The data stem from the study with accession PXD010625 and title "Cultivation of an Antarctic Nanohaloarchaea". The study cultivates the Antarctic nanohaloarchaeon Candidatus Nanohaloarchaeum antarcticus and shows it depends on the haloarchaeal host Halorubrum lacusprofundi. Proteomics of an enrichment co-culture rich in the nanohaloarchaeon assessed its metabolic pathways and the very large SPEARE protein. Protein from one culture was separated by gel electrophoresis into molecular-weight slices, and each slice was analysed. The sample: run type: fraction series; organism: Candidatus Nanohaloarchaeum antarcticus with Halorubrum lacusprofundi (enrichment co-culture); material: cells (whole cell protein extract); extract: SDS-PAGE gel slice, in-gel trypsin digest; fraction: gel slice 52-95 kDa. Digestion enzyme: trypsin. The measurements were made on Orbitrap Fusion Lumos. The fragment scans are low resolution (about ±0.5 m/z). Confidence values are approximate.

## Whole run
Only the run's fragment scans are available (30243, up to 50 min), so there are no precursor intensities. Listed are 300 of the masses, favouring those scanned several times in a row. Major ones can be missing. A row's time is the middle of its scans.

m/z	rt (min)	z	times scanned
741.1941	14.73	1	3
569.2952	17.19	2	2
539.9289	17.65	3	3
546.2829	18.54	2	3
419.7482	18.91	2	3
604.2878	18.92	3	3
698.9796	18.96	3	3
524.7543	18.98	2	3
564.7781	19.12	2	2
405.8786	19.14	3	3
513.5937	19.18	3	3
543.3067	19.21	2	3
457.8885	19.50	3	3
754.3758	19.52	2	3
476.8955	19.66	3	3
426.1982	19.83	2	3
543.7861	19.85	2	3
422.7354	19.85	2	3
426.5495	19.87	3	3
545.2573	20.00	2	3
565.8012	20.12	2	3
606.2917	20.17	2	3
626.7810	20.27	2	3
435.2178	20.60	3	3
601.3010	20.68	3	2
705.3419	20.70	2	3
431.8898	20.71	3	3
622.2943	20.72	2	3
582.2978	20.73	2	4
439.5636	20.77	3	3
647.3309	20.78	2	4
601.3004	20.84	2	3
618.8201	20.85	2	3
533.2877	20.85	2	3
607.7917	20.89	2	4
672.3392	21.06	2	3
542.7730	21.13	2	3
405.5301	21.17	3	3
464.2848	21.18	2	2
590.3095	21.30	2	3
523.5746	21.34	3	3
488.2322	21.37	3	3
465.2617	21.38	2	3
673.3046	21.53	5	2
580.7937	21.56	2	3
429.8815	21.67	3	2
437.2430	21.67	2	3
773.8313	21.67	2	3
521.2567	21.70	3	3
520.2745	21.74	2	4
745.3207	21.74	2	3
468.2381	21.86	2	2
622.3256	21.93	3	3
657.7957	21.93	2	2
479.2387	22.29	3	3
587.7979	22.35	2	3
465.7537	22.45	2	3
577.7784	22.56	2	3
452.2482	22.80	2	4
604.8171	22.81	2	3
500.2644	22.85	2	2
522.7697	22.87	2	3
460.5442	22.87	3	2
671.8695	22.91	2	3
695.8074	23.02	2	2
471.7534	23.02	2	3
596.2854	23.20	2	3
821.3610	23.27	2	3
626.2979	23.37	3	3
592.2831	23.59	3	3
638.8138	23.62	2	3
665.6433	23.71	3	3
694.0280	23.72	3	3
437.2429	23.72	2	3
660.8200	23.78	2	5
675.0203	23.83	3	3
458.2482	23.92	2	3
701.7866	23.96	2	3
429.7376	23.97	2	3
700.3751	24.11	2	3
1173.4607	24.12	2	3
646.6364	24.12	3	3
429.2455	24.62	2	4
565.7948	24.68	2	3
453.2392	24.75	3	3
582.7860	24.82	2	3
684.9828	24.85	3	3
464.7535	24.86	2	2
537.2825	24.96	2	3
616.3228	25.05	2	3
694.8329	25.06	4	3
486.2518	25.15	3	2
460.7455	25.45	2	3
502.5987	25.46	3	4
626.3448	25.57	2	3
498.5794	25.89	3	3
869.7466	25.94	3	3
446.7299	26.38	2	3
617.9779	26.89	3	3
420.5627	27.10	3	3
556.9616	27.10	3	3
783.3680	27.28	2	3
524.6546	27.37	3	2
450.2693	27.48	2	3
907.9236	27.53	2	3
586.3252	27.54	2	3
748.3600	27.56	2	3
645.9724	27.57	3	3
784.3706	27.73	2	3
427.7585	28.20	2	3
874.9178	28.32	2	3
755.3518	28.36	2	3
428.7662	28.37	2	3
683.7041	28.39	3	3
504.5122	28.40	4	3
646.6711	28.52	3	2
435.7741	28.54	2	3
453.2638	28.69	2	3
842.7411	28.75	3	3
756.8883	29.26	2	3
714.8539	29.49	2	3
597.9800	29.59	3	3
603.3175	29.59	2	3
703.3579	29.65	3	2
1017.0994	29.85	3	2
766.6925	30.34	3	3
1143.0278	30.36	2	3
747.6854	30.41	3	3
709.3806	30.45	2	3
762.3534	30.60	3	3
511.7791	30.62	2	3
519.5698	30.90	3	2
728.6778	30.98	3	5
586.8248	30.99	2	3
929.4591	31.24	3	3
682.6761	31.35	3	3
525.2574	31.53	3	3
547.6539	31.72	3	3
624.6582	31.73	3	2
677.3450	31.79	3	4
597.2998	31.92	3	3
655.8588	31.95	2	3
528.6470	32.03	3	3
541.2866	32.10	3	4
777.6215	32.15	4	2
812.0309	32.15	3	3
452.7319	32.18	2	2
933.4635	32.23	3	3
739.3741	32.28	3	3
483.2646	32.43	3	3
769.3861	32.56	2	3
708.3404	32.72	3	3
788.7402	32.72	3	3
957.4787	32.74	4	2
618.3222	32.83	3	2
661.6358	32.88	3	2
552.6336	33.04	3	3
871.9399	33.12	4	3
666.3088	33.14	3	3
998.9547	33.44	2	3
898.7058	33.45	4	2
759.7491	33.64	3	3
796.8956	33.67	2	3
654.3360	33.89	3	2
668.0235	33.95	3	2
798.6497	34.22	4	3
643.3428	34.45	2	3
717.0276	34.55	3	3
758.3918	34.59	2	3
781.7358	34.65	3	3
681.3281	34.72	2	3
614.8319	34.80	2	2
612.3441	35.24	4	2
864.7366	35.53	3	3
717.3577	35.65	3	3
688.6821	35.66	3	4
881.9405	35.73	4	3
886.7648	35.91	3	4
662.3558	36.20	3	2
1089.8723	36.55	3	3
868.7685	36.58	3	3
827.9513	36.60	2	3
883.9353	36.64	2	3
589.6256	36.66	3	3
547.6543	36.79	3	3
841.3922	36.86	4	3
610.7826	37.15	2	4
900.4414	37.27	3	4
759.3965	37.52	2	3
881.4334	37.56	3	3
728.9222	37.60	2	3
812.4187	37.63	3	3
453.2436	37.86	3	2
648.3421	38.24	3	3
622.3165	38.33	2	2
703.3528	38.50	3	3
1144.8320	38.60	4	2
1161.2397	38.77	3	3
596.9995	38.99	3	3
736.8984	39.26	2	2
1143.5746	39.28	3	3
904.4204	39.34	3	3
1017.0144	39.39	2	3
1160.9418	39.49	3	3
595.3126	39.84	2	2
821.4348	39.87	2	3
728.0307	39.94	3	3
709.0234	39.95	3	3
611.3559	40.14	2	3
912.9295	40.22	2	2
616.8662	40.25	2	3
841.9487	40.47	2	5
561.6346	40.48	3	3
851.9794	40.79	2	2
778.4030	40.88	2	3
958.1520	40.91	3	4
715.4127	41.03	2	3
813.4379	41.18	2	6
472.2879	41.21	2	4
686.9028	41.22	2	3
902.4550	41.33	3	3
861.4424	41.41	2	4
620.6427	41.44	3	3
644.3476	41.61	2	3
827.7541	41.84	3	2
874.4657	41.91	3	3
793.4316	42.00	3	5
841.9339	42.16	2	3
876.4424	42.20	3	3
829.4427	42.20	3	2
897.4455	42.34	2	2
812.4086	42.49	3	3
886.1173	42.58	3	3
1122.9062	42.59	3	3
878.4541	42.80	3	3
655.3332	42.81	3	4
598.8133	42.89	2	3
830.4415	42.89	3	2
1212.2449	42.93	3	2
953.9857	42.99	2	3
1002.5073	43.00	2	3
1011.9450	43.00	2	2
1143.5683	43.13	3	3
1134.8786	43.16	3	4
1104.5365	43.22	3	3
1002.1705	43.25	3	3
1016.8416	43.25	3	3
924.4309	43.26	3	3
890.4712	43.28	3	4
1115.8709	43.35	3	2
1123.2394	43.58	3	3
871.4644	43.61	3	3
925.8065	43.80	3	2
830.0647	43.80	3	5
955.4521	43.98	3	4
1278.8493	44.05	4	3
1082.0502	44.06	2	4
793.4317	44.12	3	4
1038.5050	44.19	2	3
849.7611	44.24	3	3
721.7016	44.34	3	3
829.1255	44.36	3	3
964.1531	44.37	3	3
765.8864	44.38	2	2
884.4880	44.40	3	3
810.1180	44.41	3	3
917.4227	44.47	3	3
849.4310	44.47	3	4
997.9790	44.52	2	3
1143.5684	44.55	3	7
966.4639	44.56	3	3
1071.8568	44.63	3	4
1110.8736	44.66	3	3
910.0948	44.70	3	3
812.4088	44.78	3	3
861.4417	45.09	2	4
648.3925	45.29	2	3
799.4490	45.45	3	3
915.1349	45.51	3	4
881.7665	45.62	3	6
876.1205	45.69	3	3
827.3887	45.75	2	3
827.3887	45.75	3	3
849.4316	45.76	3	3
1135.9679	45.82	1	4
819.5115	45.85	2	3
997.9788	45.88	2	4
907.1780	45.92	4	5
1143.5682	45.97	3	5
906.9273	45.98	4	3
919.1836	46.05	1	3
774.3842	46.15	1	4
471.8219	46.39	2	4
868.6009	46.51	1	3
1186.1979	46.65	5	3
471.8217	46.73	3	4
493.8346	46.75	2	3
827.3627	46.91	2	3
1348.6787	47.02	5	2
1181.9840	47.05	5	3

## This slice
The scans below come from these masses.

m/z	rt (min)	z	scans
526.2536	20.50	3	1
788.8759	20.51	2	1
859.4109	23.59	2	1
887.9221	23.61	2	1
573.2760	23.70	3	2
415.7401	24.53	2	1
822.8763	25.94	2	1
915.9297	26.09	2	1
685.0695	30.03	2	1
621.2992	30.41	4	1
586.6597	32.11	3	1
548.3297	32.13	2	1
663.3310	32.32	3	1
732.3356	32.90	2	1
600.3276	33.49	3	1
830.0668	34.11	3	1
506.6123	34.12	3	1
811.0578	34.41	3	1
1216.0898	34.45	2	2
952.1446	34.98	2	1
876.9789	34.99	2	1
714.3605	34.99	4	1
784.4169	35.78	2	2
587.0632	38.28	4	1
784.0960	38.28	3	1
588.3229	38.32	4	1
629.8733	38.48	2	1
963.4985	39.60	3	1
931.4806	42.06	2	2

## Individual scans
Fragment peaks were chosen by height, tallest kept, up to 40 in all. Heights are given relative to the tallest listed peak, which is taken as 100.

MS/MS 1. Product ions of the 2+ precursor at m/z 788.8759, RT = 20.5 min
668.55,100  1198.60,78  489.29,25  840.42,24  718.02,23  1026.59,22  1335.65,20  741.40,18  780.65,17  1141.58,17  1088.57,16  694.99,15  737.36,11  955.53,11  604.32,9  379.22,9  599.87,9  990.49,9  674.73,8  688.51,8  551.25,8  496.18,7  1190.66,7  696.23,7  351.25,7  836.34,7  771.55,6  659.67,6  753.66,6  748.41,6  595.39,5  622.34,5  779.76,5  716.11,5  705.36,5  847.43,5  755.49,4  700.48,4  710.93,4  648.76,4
Ions assigned: 489.29 y5+ | 741.40 y7+ +HD | 840.42 y8+ +V | 955.53 y9+ +D | 1026.59 y10+ +A | 1141.58 y11+ +D | 1198.60 y12+ +G | 599.87 y12++ | 1335.65 y13+ +H | 668.55 y13++ | 718.02 y14++ +V | 753.66 y15++ +A | 379.22 b4+ | 551.25 b6+ +GD | 622.34 b7+ +A | 737.36 b8+ +D | 836.34 b9+ +V | 1088.57 b11+ +HD | 351.25 a4+ | 604.32 y6+ or b7-H2O+
Putative peptide: AAVHGDADVHDGGVTR
P(correct): 99%

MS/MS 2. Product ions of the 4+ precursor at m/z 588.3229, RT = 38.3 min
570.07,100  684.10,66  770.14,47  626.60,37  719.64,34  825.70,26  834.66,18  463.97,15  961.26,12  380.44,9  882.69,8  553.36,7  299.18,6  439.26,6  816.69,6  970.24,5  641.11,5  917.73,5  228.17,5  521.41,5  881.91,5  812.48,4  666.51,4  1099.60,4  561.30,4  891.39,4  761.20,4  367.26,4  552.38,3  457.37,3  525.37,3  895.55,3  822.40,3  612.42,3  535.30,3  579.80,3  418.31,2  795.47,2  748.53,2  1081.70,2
Ions assigned: 463.97 y8++ | 521.41 y9++ +D | 570.07 y10++ +P | 626.60 y11++ +L | 684.10 y12++ +D | 719.64 y13++ +A | 770.14 y14++ +T | 834.66 y15++ +E | 970.24 y18++ +SAL | 228.17 b2+ +LN | 299.18 b3+ +A | 812.48 b8+ | 1099.60 b11+ +TAD | 825.70 y15-H2O++ | 961.26 y18-H2O++ | 552.38 b6-H2O+ | 553.36 b6-NH3+ | 795.47 b8-NH3+ | 895.55 b9-H2O+
Putative peptide: LNALSALETADLPDVIQTPGRR
P(correct): 99%

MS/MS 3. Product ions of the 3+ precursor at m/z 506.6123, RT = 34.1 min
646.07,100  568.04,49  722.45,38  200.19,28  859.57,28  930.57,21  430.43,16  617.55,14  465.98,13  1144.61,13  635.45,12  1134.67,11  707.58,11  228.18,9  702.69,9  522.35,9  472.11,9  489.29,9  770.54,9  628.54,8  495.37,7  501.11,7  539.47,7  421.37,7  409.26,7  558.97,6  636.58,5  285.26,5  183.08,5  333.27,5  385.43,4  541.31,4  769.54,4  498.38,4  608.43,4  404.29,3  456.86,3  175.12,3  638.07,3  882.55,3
Ions assigned: 175.12 y1+ +R | 409.26 y3+ +AY | 522.35 y4+ +I | 635.45 y5+ +L | 722.45 y6+ +S | 859.57 y7+ +H | 430.43 y7++ | 930.57 y8+ +A | 465.98 y8++ | 539.47 y9++ +F | 1134.67 y10+ +G | 568.04 y10++ | 617.55 y11++ +V | 646.07 y12++ +G | 702.69 y13++ +L | 228.18 b2+ +NL | 285.26 b3+ +G | 421.37 y7-H2O++ | 456.86 y8-H2O++ | 558.97 y10-H2O++ | 608.43 y11-H2O++ | 200.19 a2+ | 636.58 y5+ iso1
Putative peptide: NLGVGFAHSLIAYR
P(correct): 99%

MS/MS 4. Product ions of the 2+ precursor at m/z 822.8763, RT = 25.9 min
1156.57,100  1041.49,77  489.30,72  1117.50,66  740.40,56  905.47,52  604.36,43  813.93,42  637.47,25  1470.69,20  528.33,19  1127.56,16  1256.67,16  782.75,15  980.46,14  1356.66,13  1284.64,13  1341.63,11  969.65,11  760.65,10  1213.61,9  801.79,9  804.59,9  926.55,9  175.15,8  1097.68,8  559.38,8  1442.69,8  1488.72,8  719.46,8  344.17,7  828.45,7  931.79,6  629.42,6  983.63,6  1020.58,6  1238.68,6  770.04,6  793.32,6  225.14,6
Ions assigned: 175.15 y1+ +R | 489.30 y5+ | 604.36 y6+ +D | 719.46 y7+ +D | 905.47 y9+ +SV | 1020.58 y10+ +D | 1117.50 y11+ +P | 559.38 y11++ | 637.47 y12++ +R | 528.33 b4+ | 740.40 b6+ +PD | 926.55 b8+ +SV | 1041.49 b9+ +D | 1156.57 b10+ +D | 1213.61 b11+ +G | 1284.64 b12+ +A | 1341.63 b13+ +G | 1470.69 b14+ +E | 225.14 b2-H2O+ | 1442.69 a14+ | 1256.67 a12+ or y12-NH3+ | 813.93 prec-H2O++
Putative peptide: [Acetyl]-SLERPDSVDDGAGER
P(correct): 99%

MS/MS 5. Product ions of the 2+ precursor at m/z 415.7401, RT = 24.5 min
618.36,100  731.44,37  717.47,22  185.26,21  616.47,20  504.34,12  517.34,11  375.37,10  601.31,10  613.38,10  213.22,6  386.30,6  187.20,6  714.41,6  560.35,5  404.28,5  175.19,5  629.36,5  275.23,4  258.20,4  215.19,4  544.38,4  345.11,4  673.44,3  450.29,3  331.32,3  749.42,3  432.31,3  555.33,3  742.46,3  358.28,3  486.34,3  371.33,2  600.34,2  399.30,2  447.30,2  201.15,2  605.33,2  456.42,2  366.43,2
Ions assigned: 175.19 y1+ +R | 375.37 y3+ +SL | 504.34 y4+ +E | 618.36 y5+ +N | 731.44 y6+ +L | 213.22 b2+ +VL | 456.42 b4+ +NE | 358.28 y3-NH3+ | 486.34 y4-H2O+ | 600.34 y5-H2O+ | 601.31 y5-NH3+ | 714.41 y6-NH3+ | 185.26 a2+
Putative peptide: VLNESLR
P(correct): 98%

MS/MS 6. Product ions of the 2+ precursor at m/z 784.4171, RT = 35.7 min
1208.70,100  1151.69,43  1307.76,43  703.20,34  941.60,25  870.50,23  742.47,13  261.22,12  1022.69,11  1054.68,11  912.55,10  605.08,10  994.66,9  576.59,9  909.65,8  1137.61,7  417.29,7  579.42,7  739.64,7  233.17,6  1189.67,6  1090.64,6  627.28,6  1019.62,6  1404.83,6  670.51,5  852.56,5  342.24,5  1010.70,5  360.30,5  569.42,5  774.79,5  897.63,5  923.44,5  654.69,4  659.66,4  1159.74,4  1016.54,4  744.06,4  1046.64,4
Ions assigned: 579.42 y5+ | 742.47 y6+ +Y | 870.50 y7+ +Q | 941.60 y8+ +A | 1054.68 y9+ +L | 1151.69 y10+ +P | 576.59 y10++ | 1208.70 y11+ +G | 605.08 y11++ | 1307.76 y12+ +V | 654.69 y12++ | 1404.83 y13+ +P | 703.20 y13++ | 261.22 b2+ +YP | 360.30 b3+ +V | 417.29 b4+ +G | 627.28 b6+ +PL | 1046.64 b10+ | 1159.74 b11+ +L | 852.56 y7-H2O+ | 342.24 b3-H2O+ | 233.17 a2+ | 670.51 a7+
Putative peptide: YPVGPLAQYGLYAR
P(correct): 99%

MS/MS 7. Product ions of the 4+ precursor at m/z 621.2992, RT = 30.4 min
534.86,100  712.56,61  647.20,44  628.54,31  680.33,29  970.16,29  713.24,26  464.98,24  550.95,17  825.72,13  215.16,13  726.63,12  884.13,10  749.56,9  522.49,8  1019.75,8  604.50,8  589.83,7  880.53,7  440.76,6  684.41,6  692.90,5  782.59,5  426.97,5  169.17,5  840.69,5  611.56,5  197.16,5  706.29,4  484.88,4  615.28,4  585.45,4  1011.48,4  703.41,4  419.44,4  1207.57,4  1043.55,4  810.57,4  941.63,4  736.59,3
Ions assigned: no assignments
Putative peptide: unassigned

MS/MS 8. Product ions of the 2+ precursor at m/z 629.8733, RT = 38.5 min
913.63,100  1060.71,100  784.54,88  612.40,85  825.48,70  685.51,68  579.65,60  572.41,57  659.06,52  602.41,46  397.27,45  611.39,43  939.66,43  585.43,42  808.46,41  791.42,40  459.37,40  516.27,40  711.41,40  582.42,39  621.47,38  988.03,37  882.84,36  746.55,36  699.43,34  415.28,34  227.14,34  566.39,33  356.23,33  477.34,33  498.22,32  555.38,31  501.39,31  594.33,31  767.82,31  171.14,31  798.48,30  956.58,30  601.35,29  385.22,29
Ions assigned: 459.37 y4+ | 572.41 y5+ +L | 685.51 y6+ +I | 784.54 y7+ +V | 913.63 y8+ +E | 1060.71 y9+ +F | 579.65 y10++ +P | 171.14 a2+
Putative peptide: TPFEVILLQAK
P(correct): 99%

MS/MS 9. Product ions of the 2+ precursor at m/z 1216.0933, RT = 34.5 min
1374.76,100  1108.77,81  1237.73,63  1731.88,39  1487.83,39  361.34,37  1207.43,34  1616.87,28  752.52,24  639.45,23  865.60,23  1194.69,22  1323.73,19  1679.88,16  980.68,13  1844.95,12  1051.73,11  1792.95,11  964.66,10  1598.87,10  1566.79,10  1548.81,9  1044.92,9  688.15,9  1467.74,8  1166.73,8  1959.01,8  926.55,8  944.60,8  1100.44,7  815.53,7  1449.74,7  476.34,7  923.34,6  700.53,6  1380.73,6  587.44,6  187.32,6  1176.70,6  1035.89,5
Ions assigned: 361.34 y3+ +GER | 476.34 y4+ +D | 639.45 y5+ +Y | 752.52 y6+ +I | 865.60 y7+ +I | 964.66 y8+ +V | 1051.73 y9+ +S | 1108.77 y10+ +G | 1237.73 y11+ +E | 1374.76 y12+ +H | 688.15 y12++ | 1487.83 y13+ +L | 1616.87 y14+ +E | 1731.88 y15+ +D | 1844.95 y16+ +L | 923.34 y16++ | 1959.01 y17+ +N | 1044.92 y18++ +E | 587.44 b5+ | 700.53 b6+ +L | 815.53 b7+ +D | 944.60 b8+ +E | 1194.69 b10+ +LH | 1323.73 b11+ +E | 1380.73 b12+ +G | 1467.74 b13+ +S | 1566.79 b14+ +V | 1679.88 b15+ +I | 1792.95 b16+ +I | 1598.87 y14-H2O+ | 926.55 b8-H2O+ | 1176.70 b10-H2O+ | 1449.74 b13-H2O+ | 1548.81 b14-H2O+ | 187.32 a2+ | 1166.73 a10+ | 1207.43 prec-H2O++
Putative peptide: TIEENLDELHEGSVIIYDGER
P(correct): 90%

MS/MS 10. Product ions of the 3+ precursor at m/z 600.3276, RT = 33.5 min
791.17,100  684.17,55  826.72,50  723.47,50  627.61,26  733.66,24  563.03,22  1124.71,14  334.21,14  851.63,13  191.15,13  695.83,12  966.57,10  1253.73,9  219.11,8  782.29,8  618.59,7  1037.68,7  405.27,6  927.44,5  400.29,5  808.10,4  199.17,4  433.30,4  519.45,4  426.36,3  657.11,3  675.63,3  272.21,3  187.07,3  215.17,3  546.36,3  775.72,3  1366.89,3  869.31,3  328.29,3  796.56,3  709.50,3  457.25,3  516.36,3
Ions assigned: 272.21 y2+ +PR | 400.29 y3+ +Q | 723.47 y6+ +PLL | 851.63 y7+ +K | 426.36 y7++ | 966.57 y8+ +D | 1037.68 y9+ +A | 519.45 y9++ | 1124.71 y10+ +S | 563.03 y10++ | 1253.73 y11+ +E | 627.61 y11++ | 1366.89 y12+ +L | 684.17 y12++ | 733.66 y13++ +V | 791.17 y14++ +D | 826.72 y15++ +A | 219.11 b2+ +FA | 334.21 b3+ +D | 433.30 b4+ +V | 546.36 b5+ +L | 618.59 y11-H2O++ | 191.15 a2+ | 405.27 a4+ | 782.29 y14-H2O++ or y14-NH3++
Putative peptide: FADVLESADKPLLQPR
P(correct): 99%

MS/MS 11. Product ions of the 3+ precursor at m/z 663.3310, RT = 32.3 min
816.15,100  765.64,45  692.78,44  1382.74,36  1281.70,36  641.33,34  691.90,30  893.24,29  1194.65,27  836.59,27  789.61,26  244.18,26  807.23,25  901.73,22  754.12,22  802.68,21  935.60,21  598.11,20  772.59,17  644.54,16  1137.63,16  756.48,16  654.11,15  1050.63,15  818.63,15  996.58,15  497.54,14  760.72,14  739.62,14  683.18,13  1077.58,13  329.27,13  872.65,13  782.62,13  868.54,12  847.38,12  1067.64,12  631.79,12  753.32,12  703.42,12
Ions assigned: 644.54 y5+ | 772.59 y6+ +Q | 935.60 y7+ +Y | 1050.63 y8+ +D | 1137.63 y9+ +S | 1194.65 y10+ +G | 598.11 y10++ | 1281.70 y11+ +S | 641.33 y11++ | 1382.74 y12+ +T | 691.90 y12++ | 765.64 y13++ +F | 816.15 y14++ +T | 872.65 y15++ +I | 244.18 b3+ +DAG | 756.48 y13-H2O++ | 329.27 a4+
Putative peptide: DAGITFTSGSDYQELVKR isolated at M+1
P(correct): 99%

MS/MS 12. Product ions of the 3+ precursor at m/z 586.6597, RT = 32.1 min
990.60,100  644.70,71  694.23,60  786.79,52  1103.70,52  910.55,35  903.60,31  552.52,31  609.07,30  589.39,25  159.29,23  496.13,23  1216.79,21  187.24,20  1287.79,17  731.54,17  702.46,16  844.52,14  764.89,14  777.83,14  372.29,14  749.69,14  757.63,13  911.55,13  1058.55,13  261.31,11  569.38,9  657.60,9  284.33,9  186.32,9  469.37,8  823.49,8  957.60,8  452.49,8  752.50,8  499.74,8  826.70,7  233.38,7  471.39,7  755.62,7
Ions assigned: 731.54 y6+ | 903.60 y8+ +GD | 452.49 y8++ | 990.60 y9+ +S | 496.13 y9++ | 1103.70 y10+ +I | 552.52 y10++ | 1216.79 y11+ +L | 609.07 y11++ | 1287.79 y12+ +A | 644.70 y12++ | 694.23 y13++ +V | 786.79 y15++ +GQ | 187.24 b2+ +DA | 372.29 b4+ +GQ | 499.74 y14-H2O+++
Putative peptide: DAGQVALISGDTK[Methyl]EIVK
P(correct): 35%
Runners-up: DAGQVALISGDTKE[Methyl]IVK (prob. 25%); DAGQVALISGDTKEIVK[Methyl] (prob. 15%); DAGQVALISGD[Methyl]TKEIVK (prob. 10%); something unlisted (prob. 15%)
The fragments leave the site open.

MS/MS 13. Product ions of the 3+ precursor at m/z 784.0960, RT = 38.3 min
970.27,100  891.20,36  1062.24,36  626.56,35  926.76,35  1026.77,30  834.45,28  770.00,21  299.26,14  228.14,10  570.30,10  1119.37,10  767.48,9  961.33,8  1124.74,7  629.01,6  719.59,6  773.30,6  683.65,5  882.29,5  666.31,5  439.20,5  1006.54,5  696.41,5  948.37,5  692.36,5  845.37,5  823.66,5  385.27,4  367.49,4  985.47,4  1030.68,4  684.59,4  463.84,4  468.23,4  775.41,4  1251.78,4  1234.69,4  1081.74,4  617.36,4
Same neutral mass as scan 2, at another charge and at about the same time. Recurring here: scan 2's b2+, b3+, y8++, y11++, y13++, y14++, y15++ and y18++.
Ions assigned: 463.84 y8++ | 1251.78 y11+ +LPD | 626.56 y11++ | 719.59 y13++ +AD | 770.00 y14++ +T | 834.45 y15++ +E | 891.20 y16++ +L | 970.27 y18++ +SA | 1026.77 y19++ +L | 1062.24 y20++ +A | 1119.37 y21++ +N | 228.14 b2+ +LN | 299.26 b3+ +A | 570.30 b6+ +LSA | 683.65 b7+ +L | 696.41 y6-H2O+ | 926.76 y8+ or y17++
Putative peptide: LNALSALETADLPDVIQTPGRR
P(correct): 90%

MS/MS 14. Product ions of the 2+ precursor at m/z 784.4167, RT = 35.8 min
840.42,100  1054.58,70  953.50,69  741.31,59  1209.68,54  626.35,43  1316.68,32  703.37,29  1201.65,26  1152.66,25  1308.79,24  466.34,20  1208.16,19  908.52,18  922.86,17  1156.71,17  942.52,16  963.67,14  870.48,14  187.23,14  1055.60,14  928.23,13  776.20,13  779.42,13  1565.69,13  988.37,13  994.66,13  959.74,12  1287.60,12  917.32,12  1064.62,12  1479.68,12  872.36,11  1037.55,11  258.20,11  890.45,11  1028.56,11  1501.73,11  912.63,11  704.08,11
The same precursor as scan 6 and at about the same time. Shared peaks include scan 6's y7+, y9+ and y13++.
Ions assigned: 870.48 y7+ | 1054.58 y9+ +LA | 703.37 y13++ | 1037.55 y9-NH3+ | 1028.56 b10-H2O+ | 1055.60 y9+ iso1
Putative peptide: YPVGPLAQYGLYAR
P(correct): 90%

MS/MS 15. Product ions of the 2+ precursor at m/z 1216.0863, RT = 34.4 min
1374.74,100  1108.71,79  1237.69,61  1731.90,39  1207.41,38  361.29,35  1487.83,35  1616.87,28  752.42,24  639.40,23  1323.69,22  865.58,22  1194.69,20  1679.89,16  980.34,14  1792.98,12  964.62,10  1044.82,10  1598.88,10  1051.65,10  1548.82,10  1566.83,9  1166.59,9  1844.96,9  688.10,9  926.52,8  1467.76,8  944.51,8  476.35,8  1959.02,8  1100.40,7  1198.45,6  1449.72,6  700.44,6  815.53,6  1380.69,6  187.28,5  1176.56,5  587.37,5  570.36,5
The same precursor as scan 9 and at about the same time. The peaks in common include scan 9's y12+, y12++, y13+, y14+, y15+, y16+, y17+ and y18++.
Ions assigned: 361.29 y3+ +GER | 476.35 y4+ +D | 639.40 y5+ +Y | 752.42 y6+ +I | 865.58 y7+ +I | 964.62 y8+ +V | 1051.65 y9+ +S | 1108.71 y10+ +G | 1237.69 y11+ +E | 1374.74 y12+ +H | 688.10 y12++ | 1487.83 y13+ +L | 1616.87 y14+ +E | 1731.90 y15+ +D | 1844.96 y16+ +L | 1959.02 y17+ +N | 980.34 y17++ | 1044.82 y18++ +E | 587.37 b5+ | 700.44 b6+ +L | 815.53 b7+ +D | 944.51 b8+ +E | 1194.69 b10+ +LH | 1323.69 b11+ +E | 1380.69 b12+ +G | 1467.76 b13+ +S | 1566.83 b14+ +V | 1679.89 b15+ +I | 1792.98 b16+ +I | 1598.88 y14-H2O+ | 570.36 b5-NH3+ | 926.52 b8-H2O+ | 1176.56 b10-H2O+ | 1449.72 b13-H2O+ | 1548.82 b14-H2O+ | 187.28 a2+ | 1166.59 a10+ | 1207.41 prec-H2O++
Putative peptide: TIEENLDELHEGSVIIYDGER
P(correct): 99%

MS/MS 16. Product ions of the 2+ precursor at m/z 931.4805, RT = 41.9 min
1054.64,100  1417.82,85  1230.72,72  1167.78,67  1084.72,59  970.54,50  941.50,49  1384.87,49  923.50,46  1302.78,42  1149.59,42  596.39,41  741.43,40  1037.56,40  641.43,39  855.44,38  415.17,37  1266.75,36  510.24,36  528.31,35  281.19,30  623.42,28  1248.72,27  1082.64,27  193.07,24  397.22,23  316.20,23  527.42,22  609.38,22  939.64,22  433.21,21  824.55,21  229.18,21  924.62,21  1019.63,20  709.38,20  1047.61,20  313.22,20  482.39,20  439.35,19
Ions assigned: 281.19 y2+ +YV | 596.39 y5+ +EEG | 415.17 b6+ | 528.31 b7+ +L | 641.43 b8+ +L | 941.50 b11+ +NGE | 1054.64 b12+ +L | 1167.78 b13+ +L | 1266.75 b14+ +V | 397.22 b6-H2O+ | 510.24 b7-H2O+ | 623.42 b8-H2O+ | 1037.56 b12-NH3+ | 1248.72 b14-H2O+ | 229.18 a4+
Putative peptide: GAAGASLLNGELLVEEGYV
P(correct): 90%

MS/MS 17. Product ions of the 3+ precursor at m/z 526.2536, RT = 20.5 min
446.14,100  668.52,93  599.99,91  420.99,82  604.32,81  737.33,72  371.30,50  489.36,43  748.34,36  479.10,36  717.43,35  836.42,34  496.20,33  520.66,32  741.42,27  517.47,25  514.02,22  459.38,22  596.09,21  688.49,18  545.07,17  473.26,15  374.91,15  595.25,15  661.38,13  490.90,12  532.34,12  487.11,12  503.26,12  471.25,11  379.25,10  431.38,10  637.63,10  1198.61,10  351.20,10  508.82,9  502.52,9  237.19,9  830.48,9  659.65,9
Same neutral mass as scan 1, in a different charge state and at about the same time. Recurring here: scan 1's b4+, b8+, b9+, y5+, y7+, y12+, y12++ and y13++.
Ions assigned: 489.36 y5+ | 604.32 y6+ +D | 741.42 y7+ +H | 371.30 y7++ | 420.99 y8++ +V | 514.02 y10++ +AD | 1198.61 y12+ +GD | 599.99 y12++ | 668.52 y13++ +H | 446.14 y13+++ | 479.10 y14+++ +V | 379.25 b4+ | 737.33 b8+ | 836.42 b9+ +V | 487.11 b10++ +H | 545.07 b11++ +D | 471.25 y5-H2O+ | 351.20 a4+ | 520.66 prec-H2O+++
Putative peptide: AAVHGDADVHDGGVTR
P(correct): 99%

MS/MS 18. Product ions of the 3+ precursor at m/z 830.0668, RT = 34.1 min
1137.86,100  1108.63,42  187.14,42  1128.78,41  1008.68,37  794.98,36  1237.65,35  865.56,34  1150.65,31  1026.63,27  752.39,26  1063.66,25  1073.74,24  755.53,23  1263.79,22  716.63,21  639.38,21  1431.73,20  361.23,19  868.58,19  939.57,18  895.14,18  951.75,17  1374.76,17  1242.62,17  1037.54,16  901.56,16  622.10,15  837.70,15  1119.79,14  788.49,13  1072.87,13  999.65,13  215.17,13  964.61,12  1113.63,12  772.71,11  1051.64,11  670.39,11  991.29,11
Against scan 9, this peptide measures about 57.01 Da heavier. The peaks in common include scan 9's y3+, y5+, y6+, y7+, y8+, y9+, y10+ and y11+. Shifted by that mass, divided by the ion's charge: that scan's y12+ to 1431.73, y12++ to 716.63, y16++ to 951.75.
Ions assigned: 361.23 y3+ +GER | 639.38 y5+ +YD | 752.39 y6+ +I | 865.56 y7+ +I | 964.61 y8+ +V | 1051.64 y9+ +S | 1108.63 y10+ +G | 1237.65 y11+ +E | 1431.73 y12+ +H[Carbamidomethyl] | 716.63 y12++ | 837.70 y14++ +EL | 895.14 y15++ +D | 951.75 y16++ +L | 1008.68 y17++ +N | 1072.87 y18++ +E | 1137.86 y19++ +E | 215.17 b2+ +TI | 999.65 y17-H2O++ | 1128.78 y19-H2O++ | 187.14 a2+
Putative peptide: TIEENLDELH[Carbamidomethyl]EGSVIIYDGER
P(correct): 80%
Runners-up: something unlisted (prob. 20%)

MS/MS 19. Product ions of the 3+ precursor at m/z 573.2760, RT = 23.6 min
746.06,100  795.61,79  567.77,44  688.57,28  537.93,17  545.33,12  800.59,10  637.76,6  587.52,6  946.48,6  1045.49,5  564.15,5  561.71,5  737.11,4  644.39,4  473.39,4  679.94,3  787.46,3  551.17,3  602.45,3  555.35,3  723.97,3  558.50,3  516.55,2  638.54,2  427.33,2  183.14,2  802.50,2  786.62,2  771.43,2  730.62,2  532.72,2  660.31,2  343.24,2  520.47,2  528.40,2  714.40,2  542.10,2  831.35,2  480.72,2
Ions assigned: 545.33 y4+ | 660.31 y5+ +D | 473.39 y7++ +RE | 537.93 y8++ +E | 602.45 y9++ +E | 637.76 y10++ +A | 688.57 y11++ +T | 746.06 y12++ +D | 795.61 y13++ +V | 343.24 b3+ +KVD | 644.39 b6+ +TAE | 587.52 b10++ | 723.97 b12++ +WS | 771.43 y6-H2O+
Putative peptide: KVDTAEEREDWSPR
P(correct): 99%

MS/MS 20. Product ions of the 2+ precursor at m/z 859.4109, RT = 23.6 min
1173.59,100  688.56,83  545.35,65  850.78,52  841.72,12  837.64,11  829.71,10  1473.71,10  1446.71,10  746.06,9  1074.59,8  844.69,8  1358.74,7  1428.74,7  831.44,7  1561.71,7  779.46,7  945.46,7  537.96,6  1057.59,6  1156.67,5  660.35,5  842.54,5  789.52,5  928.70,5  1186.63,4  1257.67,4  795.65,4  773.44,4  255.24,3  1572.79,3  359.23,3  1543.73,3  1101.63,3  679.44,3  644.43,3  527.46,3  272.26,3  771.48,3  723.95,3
The same neutral mass as scan 19, at another charge and at about the same time. Recurring here: that scan's b6+, b12++, y4+, y5+, y8++, y11++, y12++ and y13++.
Ions assigned: 272.26 y2+ +PR | 359.23 y3+ +S | 545.35 y4+ +W | 660.35 y5+ +D | 789.52 y6+ +E | 945.46 y7+ +R | 1074.59 y8+ +E | 537.96 y8++ | 688.56 y11++ +TAE | 746.06 y12++ +D | 795.65 y13++ +V | 644.43 b6+ | 773.44 b7+ +E | 1173.59 b10+ +RED | 1446.71 b12+ +WS | 723.95 b12++ | 1543.73 b13+ +P | 255.24 y2-NH3+ | 527.46 y4-H2O+ | 771.48 y6-H2O+ | 1057.59 y8-NH3+ | 1186.63 y9-NH3+ | 1257.67 y10-NH3+ | 1358.74 y11-NH3+ | 679.44 y11-H2O++ | 1473.71 y12-NH3+ | 1572.79 y13-NH3+ | 1156.67 b10-NH3+ | 1428.74 b12-H2O+ | 850.78 prec-H2O++
Putative peptide: KVDTAEEREDWSPR
P(correct): 99%

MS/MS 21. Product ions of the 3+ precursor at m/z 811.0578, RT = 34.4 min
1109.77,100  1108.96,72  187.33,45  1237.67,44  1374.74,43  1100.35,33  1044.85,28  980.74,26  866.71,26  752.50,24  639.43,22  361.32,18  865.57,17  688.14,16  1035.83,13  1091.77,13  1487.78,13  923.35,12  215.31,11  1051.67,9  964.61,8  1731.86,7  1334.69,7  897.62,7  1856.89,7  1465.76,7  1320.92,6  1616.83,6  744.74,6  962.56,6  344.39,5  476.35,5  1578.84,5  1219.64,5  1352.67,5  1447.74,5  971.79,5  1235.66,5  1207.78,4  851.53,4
Same neutral mass as scan 15, at another charge and at about the same time. Shared peaks include that scan's y9+, y11+, y12+, y12++, y13+, y14+, y15+ and y18++.
Ions assigned: 361.32 y3+ +GER | 476.35 y4+ +D | 639.43 y5+ +Y | 752.50 y6+ +I | 865.57 y7+ +I | 964.61 y8+ +V | 1051.67 y9+ +S | 1237.67 y11+ +EG | 1374.74 y12+ +H | 688.14 y12++ | 1487.78 y13+ +L | 744.74 y13++ | 1616.83 y14+ +E | 1731.86 y15+ +D | 866.71 y15++ | 923.35 y16++ +L | 1044.85 y18++ +EN | 1108.96 y19++ +E | 215.31 b2+ +TI | 344.39 b3+ +E | 1219.64 y11-H2O+ | 1100.35 y19-H2O++ | 187.33 a2+ | 1035.83 y18-H2O++ or b18++
Putative peptide: TIEENLDELHEGSVIIYDGER
P(correct): 99%

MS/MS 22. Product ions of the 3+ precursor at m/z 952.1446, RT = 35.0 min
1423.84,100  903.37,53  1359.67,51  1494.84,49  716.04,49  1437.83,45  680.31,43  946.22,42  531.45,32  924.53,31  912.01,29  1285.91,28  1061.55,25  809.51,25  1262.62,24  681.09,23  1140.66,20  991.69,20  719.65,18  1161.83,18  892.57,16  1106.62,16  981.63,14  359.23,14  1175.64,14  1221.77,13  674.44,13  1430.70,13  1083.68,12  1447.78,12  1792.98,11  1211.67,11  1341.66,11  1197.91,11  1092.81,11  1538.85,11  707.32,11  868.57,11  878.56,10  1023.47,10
Ions assigned: 531.45 y4+ | 809.51 y6+ +YD | 924.53 y7+ +D | 1061.55 y8+ +H | 1175.64 y9+ +N | 1262.62 y10+ +S | 1359.67 y11+ +P | 680.31 y11++ | 1430.70 y12+ +A | 716.04 y12++ | 1285.91 y22++ | 878.56 b8+ | 991.69 b9+ +L | 1092.81 b10+ +T | 1221.77 b11+ +E | 1423.84 b13+ +SD | 1494.84 b14+ +A | 1792.98 b17+ +PSN | 1023.47 b19++ +HD | 1197.91 b22++ +YDA | 1341.66 y11-H2O+ | 946.22 prec-H2O+++
Putative peptide: LAVPDRLLLTESDAPSNHDYDAVWR isolated at M+1
P(correct): 99%

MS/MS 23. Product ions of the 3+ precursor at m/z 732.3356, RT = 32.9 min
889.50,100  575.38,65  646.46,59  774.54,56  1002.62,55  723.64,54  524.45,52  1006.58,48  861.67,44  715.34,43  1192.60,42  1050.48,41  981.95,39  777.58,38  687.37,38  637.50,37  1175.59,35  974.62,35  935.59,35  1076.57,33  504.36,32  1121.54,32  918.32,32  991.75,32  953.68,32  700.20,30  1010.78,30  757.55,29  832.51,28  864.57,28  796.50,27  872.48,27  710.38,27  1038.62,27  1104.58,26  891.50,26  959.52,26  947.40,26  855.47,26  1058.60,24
Ions assigned: 504.36 y4+ | 575.38 y5+ +A | 646.46 y6+ +A | 774.54 y7+ +Q | 889.50 y8+ +D | 1002.62 y9+ +L | 974.62 y18++ | 935.59 b8+ | 1050.48 b9+ +D | 1121.54 b10+ +A | 1192.60 b11+ +A | 1010.78 b19++ | 757.55 y7-NH3+ | 872.48 y8-NH3+
Putative peptide: VFNDEQDSDAALDQAASEIR isolated at M+1
P(correct): 99%

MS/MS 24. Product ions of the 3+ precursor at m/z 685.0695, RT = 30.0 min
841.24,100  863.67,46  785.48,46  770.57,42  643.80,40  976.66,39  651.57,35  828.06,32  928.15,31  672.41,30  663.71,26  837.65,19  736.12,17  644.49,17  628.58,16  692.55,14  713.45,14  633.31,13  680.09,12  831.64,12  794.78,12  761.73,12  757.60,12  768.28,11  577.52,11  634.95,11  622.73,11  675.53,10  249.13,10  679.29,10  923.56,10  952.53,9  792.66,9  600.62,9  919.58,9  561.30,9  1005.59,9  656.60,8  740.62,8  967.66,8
Ions assigned: no assignments
Putative peptide: no reliable match

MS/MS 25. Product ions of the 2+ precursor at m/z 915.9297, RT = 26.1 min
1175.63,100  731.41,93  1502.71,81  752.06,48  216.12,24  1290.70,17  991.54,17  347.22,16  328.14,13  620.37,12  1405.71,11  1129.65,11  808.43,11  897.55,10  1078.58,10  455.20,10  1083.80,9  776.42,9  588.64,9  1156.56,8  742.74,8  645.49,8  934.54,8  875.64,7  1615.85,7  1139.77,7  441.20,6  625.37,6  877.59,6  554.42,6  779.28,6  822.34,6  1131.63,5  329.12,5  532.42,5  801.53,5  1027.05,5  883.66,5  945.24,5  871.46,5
Ions assigned: 347.22 y3+ +TRA | 620.37 y6+ +GTD | 776.42 y8+ +GV | 877.59 y9+ +T | 934.54 y10+ +G | 991.54 y11+ +G | 1078.58 y12+ +S | 1175.63 y13+ +P | 588.64 y13++ | 1290.70 y14+ +D | 1405.71 y15+ +D | 1502.71 y16+ +P | 752.06 y16++ | 1615.85 y17+ +L | 808.43 y17++ | 216.12 b2+ +SQ | 897.55 b9+ | 871.46 b18++ | 822.34 b8-H2O+
Putative peptide: SQLPDDPSGGTGVGTDTRA
P(correct): 99%

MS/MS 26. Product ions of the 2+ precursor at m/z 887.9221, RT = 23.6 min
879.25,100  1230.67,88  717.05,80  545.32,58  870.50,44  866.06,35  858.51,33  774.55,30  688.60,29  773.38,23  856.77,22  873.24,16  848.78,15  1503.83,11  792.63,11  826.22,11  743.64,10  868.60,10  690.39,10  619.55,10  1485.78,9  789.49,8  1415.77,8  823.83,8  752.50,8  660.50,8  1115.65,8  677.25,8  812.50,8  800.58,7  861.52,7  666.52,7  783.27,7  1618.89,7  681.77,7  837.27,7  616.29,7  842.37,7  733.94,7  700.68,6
Ions assigned: 545.32 y4+ | 660.50 y5+ +D | 789.49 y6+ +E | 666.52 y10++ | 717.05 y11++ +T | 774.55 y12++ +D | 823.83 y13++ +V | 1115.65 b9+ | 1230.67 b10+ +D | 1503.83 b12+ +WS | 752.50 b12++ | 1415.77 y11-NH3+ | 812.50 b7-H2O+ | 1485.78 b12-H2O+ | 879.25 prec-H2O++
Putative peptide: KVDTAE[Carbamidomethyl]EREDWSPR
P(correct): 25%
Runners-up: KVDTAEE[Carbamidomethyl]REDWSPR (prob. 25%); KVDTAEERE[Carbamidomethyl]DWSPR (prob. 20%); something unlisted (prob. 30%)
The fragments leave the site open.

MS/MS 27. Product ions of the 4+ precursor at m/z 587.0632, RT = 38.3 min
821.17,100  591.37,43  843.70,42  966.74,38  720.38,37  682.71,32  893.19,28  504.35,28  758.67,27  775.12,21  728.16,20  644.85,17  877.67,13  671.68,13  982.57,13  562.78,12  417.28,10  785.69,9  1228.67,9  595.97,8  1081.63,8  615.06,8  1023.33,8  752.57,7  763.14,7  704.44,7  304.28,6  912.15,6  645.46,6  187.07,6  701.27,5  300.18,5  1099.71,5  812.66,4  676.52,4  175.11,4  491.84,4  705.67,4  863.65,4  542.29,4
Ions assigned: 175.11 y1+ +R | 304.28 y2+ +E | 417.28 y3+ +I | 504.35 y4+ +S | 591.37 y5+ +S | 704.44 y6+ +L | 701.27 y12++ | 775.12 y13++ +F | 843.70 y14++ +H | 562.78 y14+++ | 893.19 y15++ +V | 595.97 y15+++ | 966.74 y16++ +F | 644.85 y16+++ | 1023.33 y17++ +L | 682.71 y17+++ | 720.38 y18+++ +L | 758.67 y19+++ +D | 187.07 b2+ +AD | 300.18 b3+ +L | 1099.71 b9+ | 821.17 b14++ | 877.67 b15++ +L | 1228.67 y11-NH3+ | 542.29 b5-H2O+ | 1081.63 b9-H2O+ | 912.15 b16-H2O++
Putative peptide: ADLLFVHFRPTLDDLSSIER isolated at M+1
P(correct): 99%

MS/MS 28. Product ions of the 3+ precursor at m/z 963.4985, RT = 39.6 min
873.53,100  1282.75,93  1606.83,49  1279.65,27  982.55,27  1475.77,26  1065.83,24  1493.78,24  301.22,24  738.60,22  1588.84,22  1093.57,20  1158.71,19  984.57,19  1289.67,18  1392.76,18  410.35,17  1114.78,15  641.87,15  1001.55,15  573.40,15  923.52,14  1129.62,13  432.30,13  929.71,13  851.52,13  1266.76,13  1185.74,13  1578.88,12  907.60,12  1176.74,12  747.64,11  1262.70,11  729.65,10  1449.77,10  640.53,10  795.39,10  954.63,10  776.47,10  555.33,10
Ions assigned: 301.22 y3+ +PGK | 432.30 y4+ +M | 776.47 y8+ | 873.53 y9+ +P | 1001.55 y10+ +Q | 1114.78 y11+ +L | 1282.75 y13+ +PA | 641.87 y13++ | 923.52 b8+ | 1093.57 b10+ +GL | 1279.65 b12+ +GE | 640.53 b12++ | 1392.76 b13+ +I | 1493.78 b14+ +T | 747.64 b14++ | 1606.83 b15+ +L | 984.57 y10-NH3+ | 1176.74 y24-H2O++ | 1262.70 b12-NH3+ | 1475.77 b14-H2O+ | 738.60 b14-H2O++ | 1588.84 b15-H2O+ | 1185.74 y12+ or y24++
Putative peptide: WMNSGPIHGLGEITLPALQPGSSIMPGK
P(correct): 99%

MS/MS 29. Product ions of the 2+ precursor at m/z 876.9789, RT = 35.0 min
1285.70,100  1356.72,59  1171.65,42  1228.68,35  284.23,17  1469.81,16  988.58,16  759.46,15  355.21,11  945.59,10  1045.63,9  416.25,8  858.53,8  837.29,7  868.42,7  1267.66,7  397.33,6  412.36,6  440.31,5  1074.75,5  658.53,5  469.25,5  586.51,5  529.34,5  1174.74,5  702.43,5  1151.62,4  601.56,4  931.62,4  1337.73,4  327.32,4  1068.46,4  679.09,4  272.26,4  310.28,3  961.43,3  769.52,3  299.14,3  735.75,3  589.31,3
Ions assigned: 272.26 y2+ +PR | 416.25 y4+ +GS | 529.34 y5+ +L | 658.53 y6+ +E | 759.46 y7+ +T | 858.53 y8+ +V | 945.59 y9+ +S | 1171.65 y11+ +PE | 586.51 y11++ | 1228.68 y12+ +G | 1285.70 y13+ +G | 1356.72 y14+ +A | 679.09 y14++ | 1469.81 y15+ +L | 284.23 b3+ +GII | 397.33 b4+ +L | 1337.73 b14+ | 1267.66 y13-H2O+ | 440.31 a5+
Putative peptide: GIILAGGPESVTELGSPR
P(correct): 99%

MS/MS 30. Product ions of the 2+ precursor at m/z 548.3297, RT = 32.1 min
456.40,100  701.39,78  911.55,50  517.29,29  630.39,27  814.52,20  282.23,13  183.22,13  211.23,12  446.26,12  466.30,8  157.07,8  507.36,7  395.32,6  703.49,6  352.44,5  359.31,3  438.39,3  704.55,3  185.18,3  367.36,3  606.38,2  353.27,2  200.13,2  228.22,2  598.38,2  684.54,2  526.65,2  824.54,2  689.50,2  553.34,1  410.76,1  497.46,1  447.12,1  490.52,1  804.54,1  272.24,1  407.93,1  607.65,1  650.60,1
Ions assigned: 272.24 y2+ +PR | 359.31 y3+ +S | 446.26 y4+ +S | 517.29 y5+ +A | 630.39 y6+ +L | 701.39 y7+ +A | 814.52 y8+ +L | 911.55 y9+ +P | 456.40 y9++ | 185.18 b2+ +AI | 282.23 b3+ +P | 395.32 b4+ +L | 466.30 b5+ +A | 824.54 b9+ | 367.36 a4+ | 438.39 a5+ | 447.12 y4+ iso1
Putative peptide: AIPLALASSPR
P(correct): 99%

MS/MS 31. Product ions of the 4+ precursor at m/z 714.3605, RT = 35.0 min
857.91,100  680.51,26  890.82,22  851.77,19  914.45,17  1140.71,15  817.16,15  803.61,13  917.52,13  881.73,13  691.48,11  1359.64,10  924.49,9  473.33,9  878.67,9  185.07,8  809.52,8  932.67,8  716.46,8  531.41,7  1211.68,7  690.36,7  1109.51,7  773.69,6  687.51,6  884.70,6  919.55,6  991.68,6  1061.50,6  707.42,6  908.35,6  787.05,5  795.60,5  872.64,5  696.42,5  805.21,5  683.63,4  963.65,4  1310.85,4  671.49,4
Ions assigned: 531.41 y4+ | 809.52 y6+ +YD | 924.49 y7+ +D | 1061.50 y8+ +H | 1359.64 y11+ +PSN | 680.51 y11++ | 773.69 y13++ +DA | 817.16 y14++ +S | 881.73 y15++ +E | 857.91 y22+++ | 890.82 y23+++ +V | 914.45 y24+++ +A | 185.07 b2+ +LA | 878.67 b8+ | 991.68 b9+ +L | 872.64 y15-H2O++ | 963.65 a9+ | 851.77 y22-H2O+++ or y22-NH3+++
Putative peptide: LAVPDRLLLTESDAPSNHDYDAVWR isolated at M+1
P(correct): 98%

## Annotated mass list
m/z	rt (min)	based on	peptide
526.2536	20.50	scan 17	AAVHGDADVHDGGVTR
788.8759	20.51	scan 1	AAVHGDADVHDGGVTR
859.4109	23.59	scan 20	KVDTAEEREDWSPR
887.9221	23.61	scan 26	KVDTAE[Carbamidomethyl]EREDWSPR (only a guess)
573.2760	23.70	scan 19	KVDTAEEREDWSPR
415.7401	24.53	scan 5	VLNESLR
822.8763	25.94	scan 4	[Acetyl]-SLERPDSVDDGAGER
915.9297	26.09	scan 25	SQLPDDPSGGTGVGTDTRA
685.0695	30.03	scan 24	not assigned
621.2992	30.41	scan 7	not assigned
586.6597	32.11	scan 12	DAGQVALISGDTK[Methyl]EIVK (site uncertain)
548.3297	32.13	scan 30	AIPLALASSPR
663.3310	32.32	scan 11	DAGITFTSGSDYQELVKR isolated at M+1
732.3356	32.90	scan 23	VFNDEQDSDAALDQAASEIR isolated at M+1
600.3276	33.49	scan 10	FADVLESADKPLLQPR
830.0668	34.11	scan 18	TIEENLDELH[Carbamidomethyl]EGSVIIYDGER (uncertain)
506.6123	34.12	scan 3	NLGVGFAHSLIAYR
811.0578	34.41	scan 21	TIEENLDELHEGSVIIYDGER
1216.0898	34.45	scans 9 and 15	TIEENLDELHEGSVIIYDGER
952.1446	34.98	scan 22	LAVPDRLLLTESDAPSNHDYDAVWR isolated at M+1
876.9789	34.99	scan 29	GIILAGGPESVTELGSPR
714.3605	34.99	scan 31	LAVPDRLLLTESDAPSNHDYDAVWR isolated at M+1
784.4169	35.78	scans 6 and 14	YPVGPLAQYGLYAR
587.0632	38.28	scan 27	ADLLFVHFRPTLDDLSSIER isolated at M+1
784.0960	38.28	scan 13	LNALSALETADLPDVIQTPGRR
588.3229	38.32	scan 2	LNALSALETADLPDVIQTPGRR
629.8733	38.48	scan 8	TPFEVILLQAK
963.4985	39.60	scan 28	WMNSGPIHGLGEITLPALQPGSSIMPGK
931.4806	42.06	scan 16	GAAGASLLNGELLVEEGYV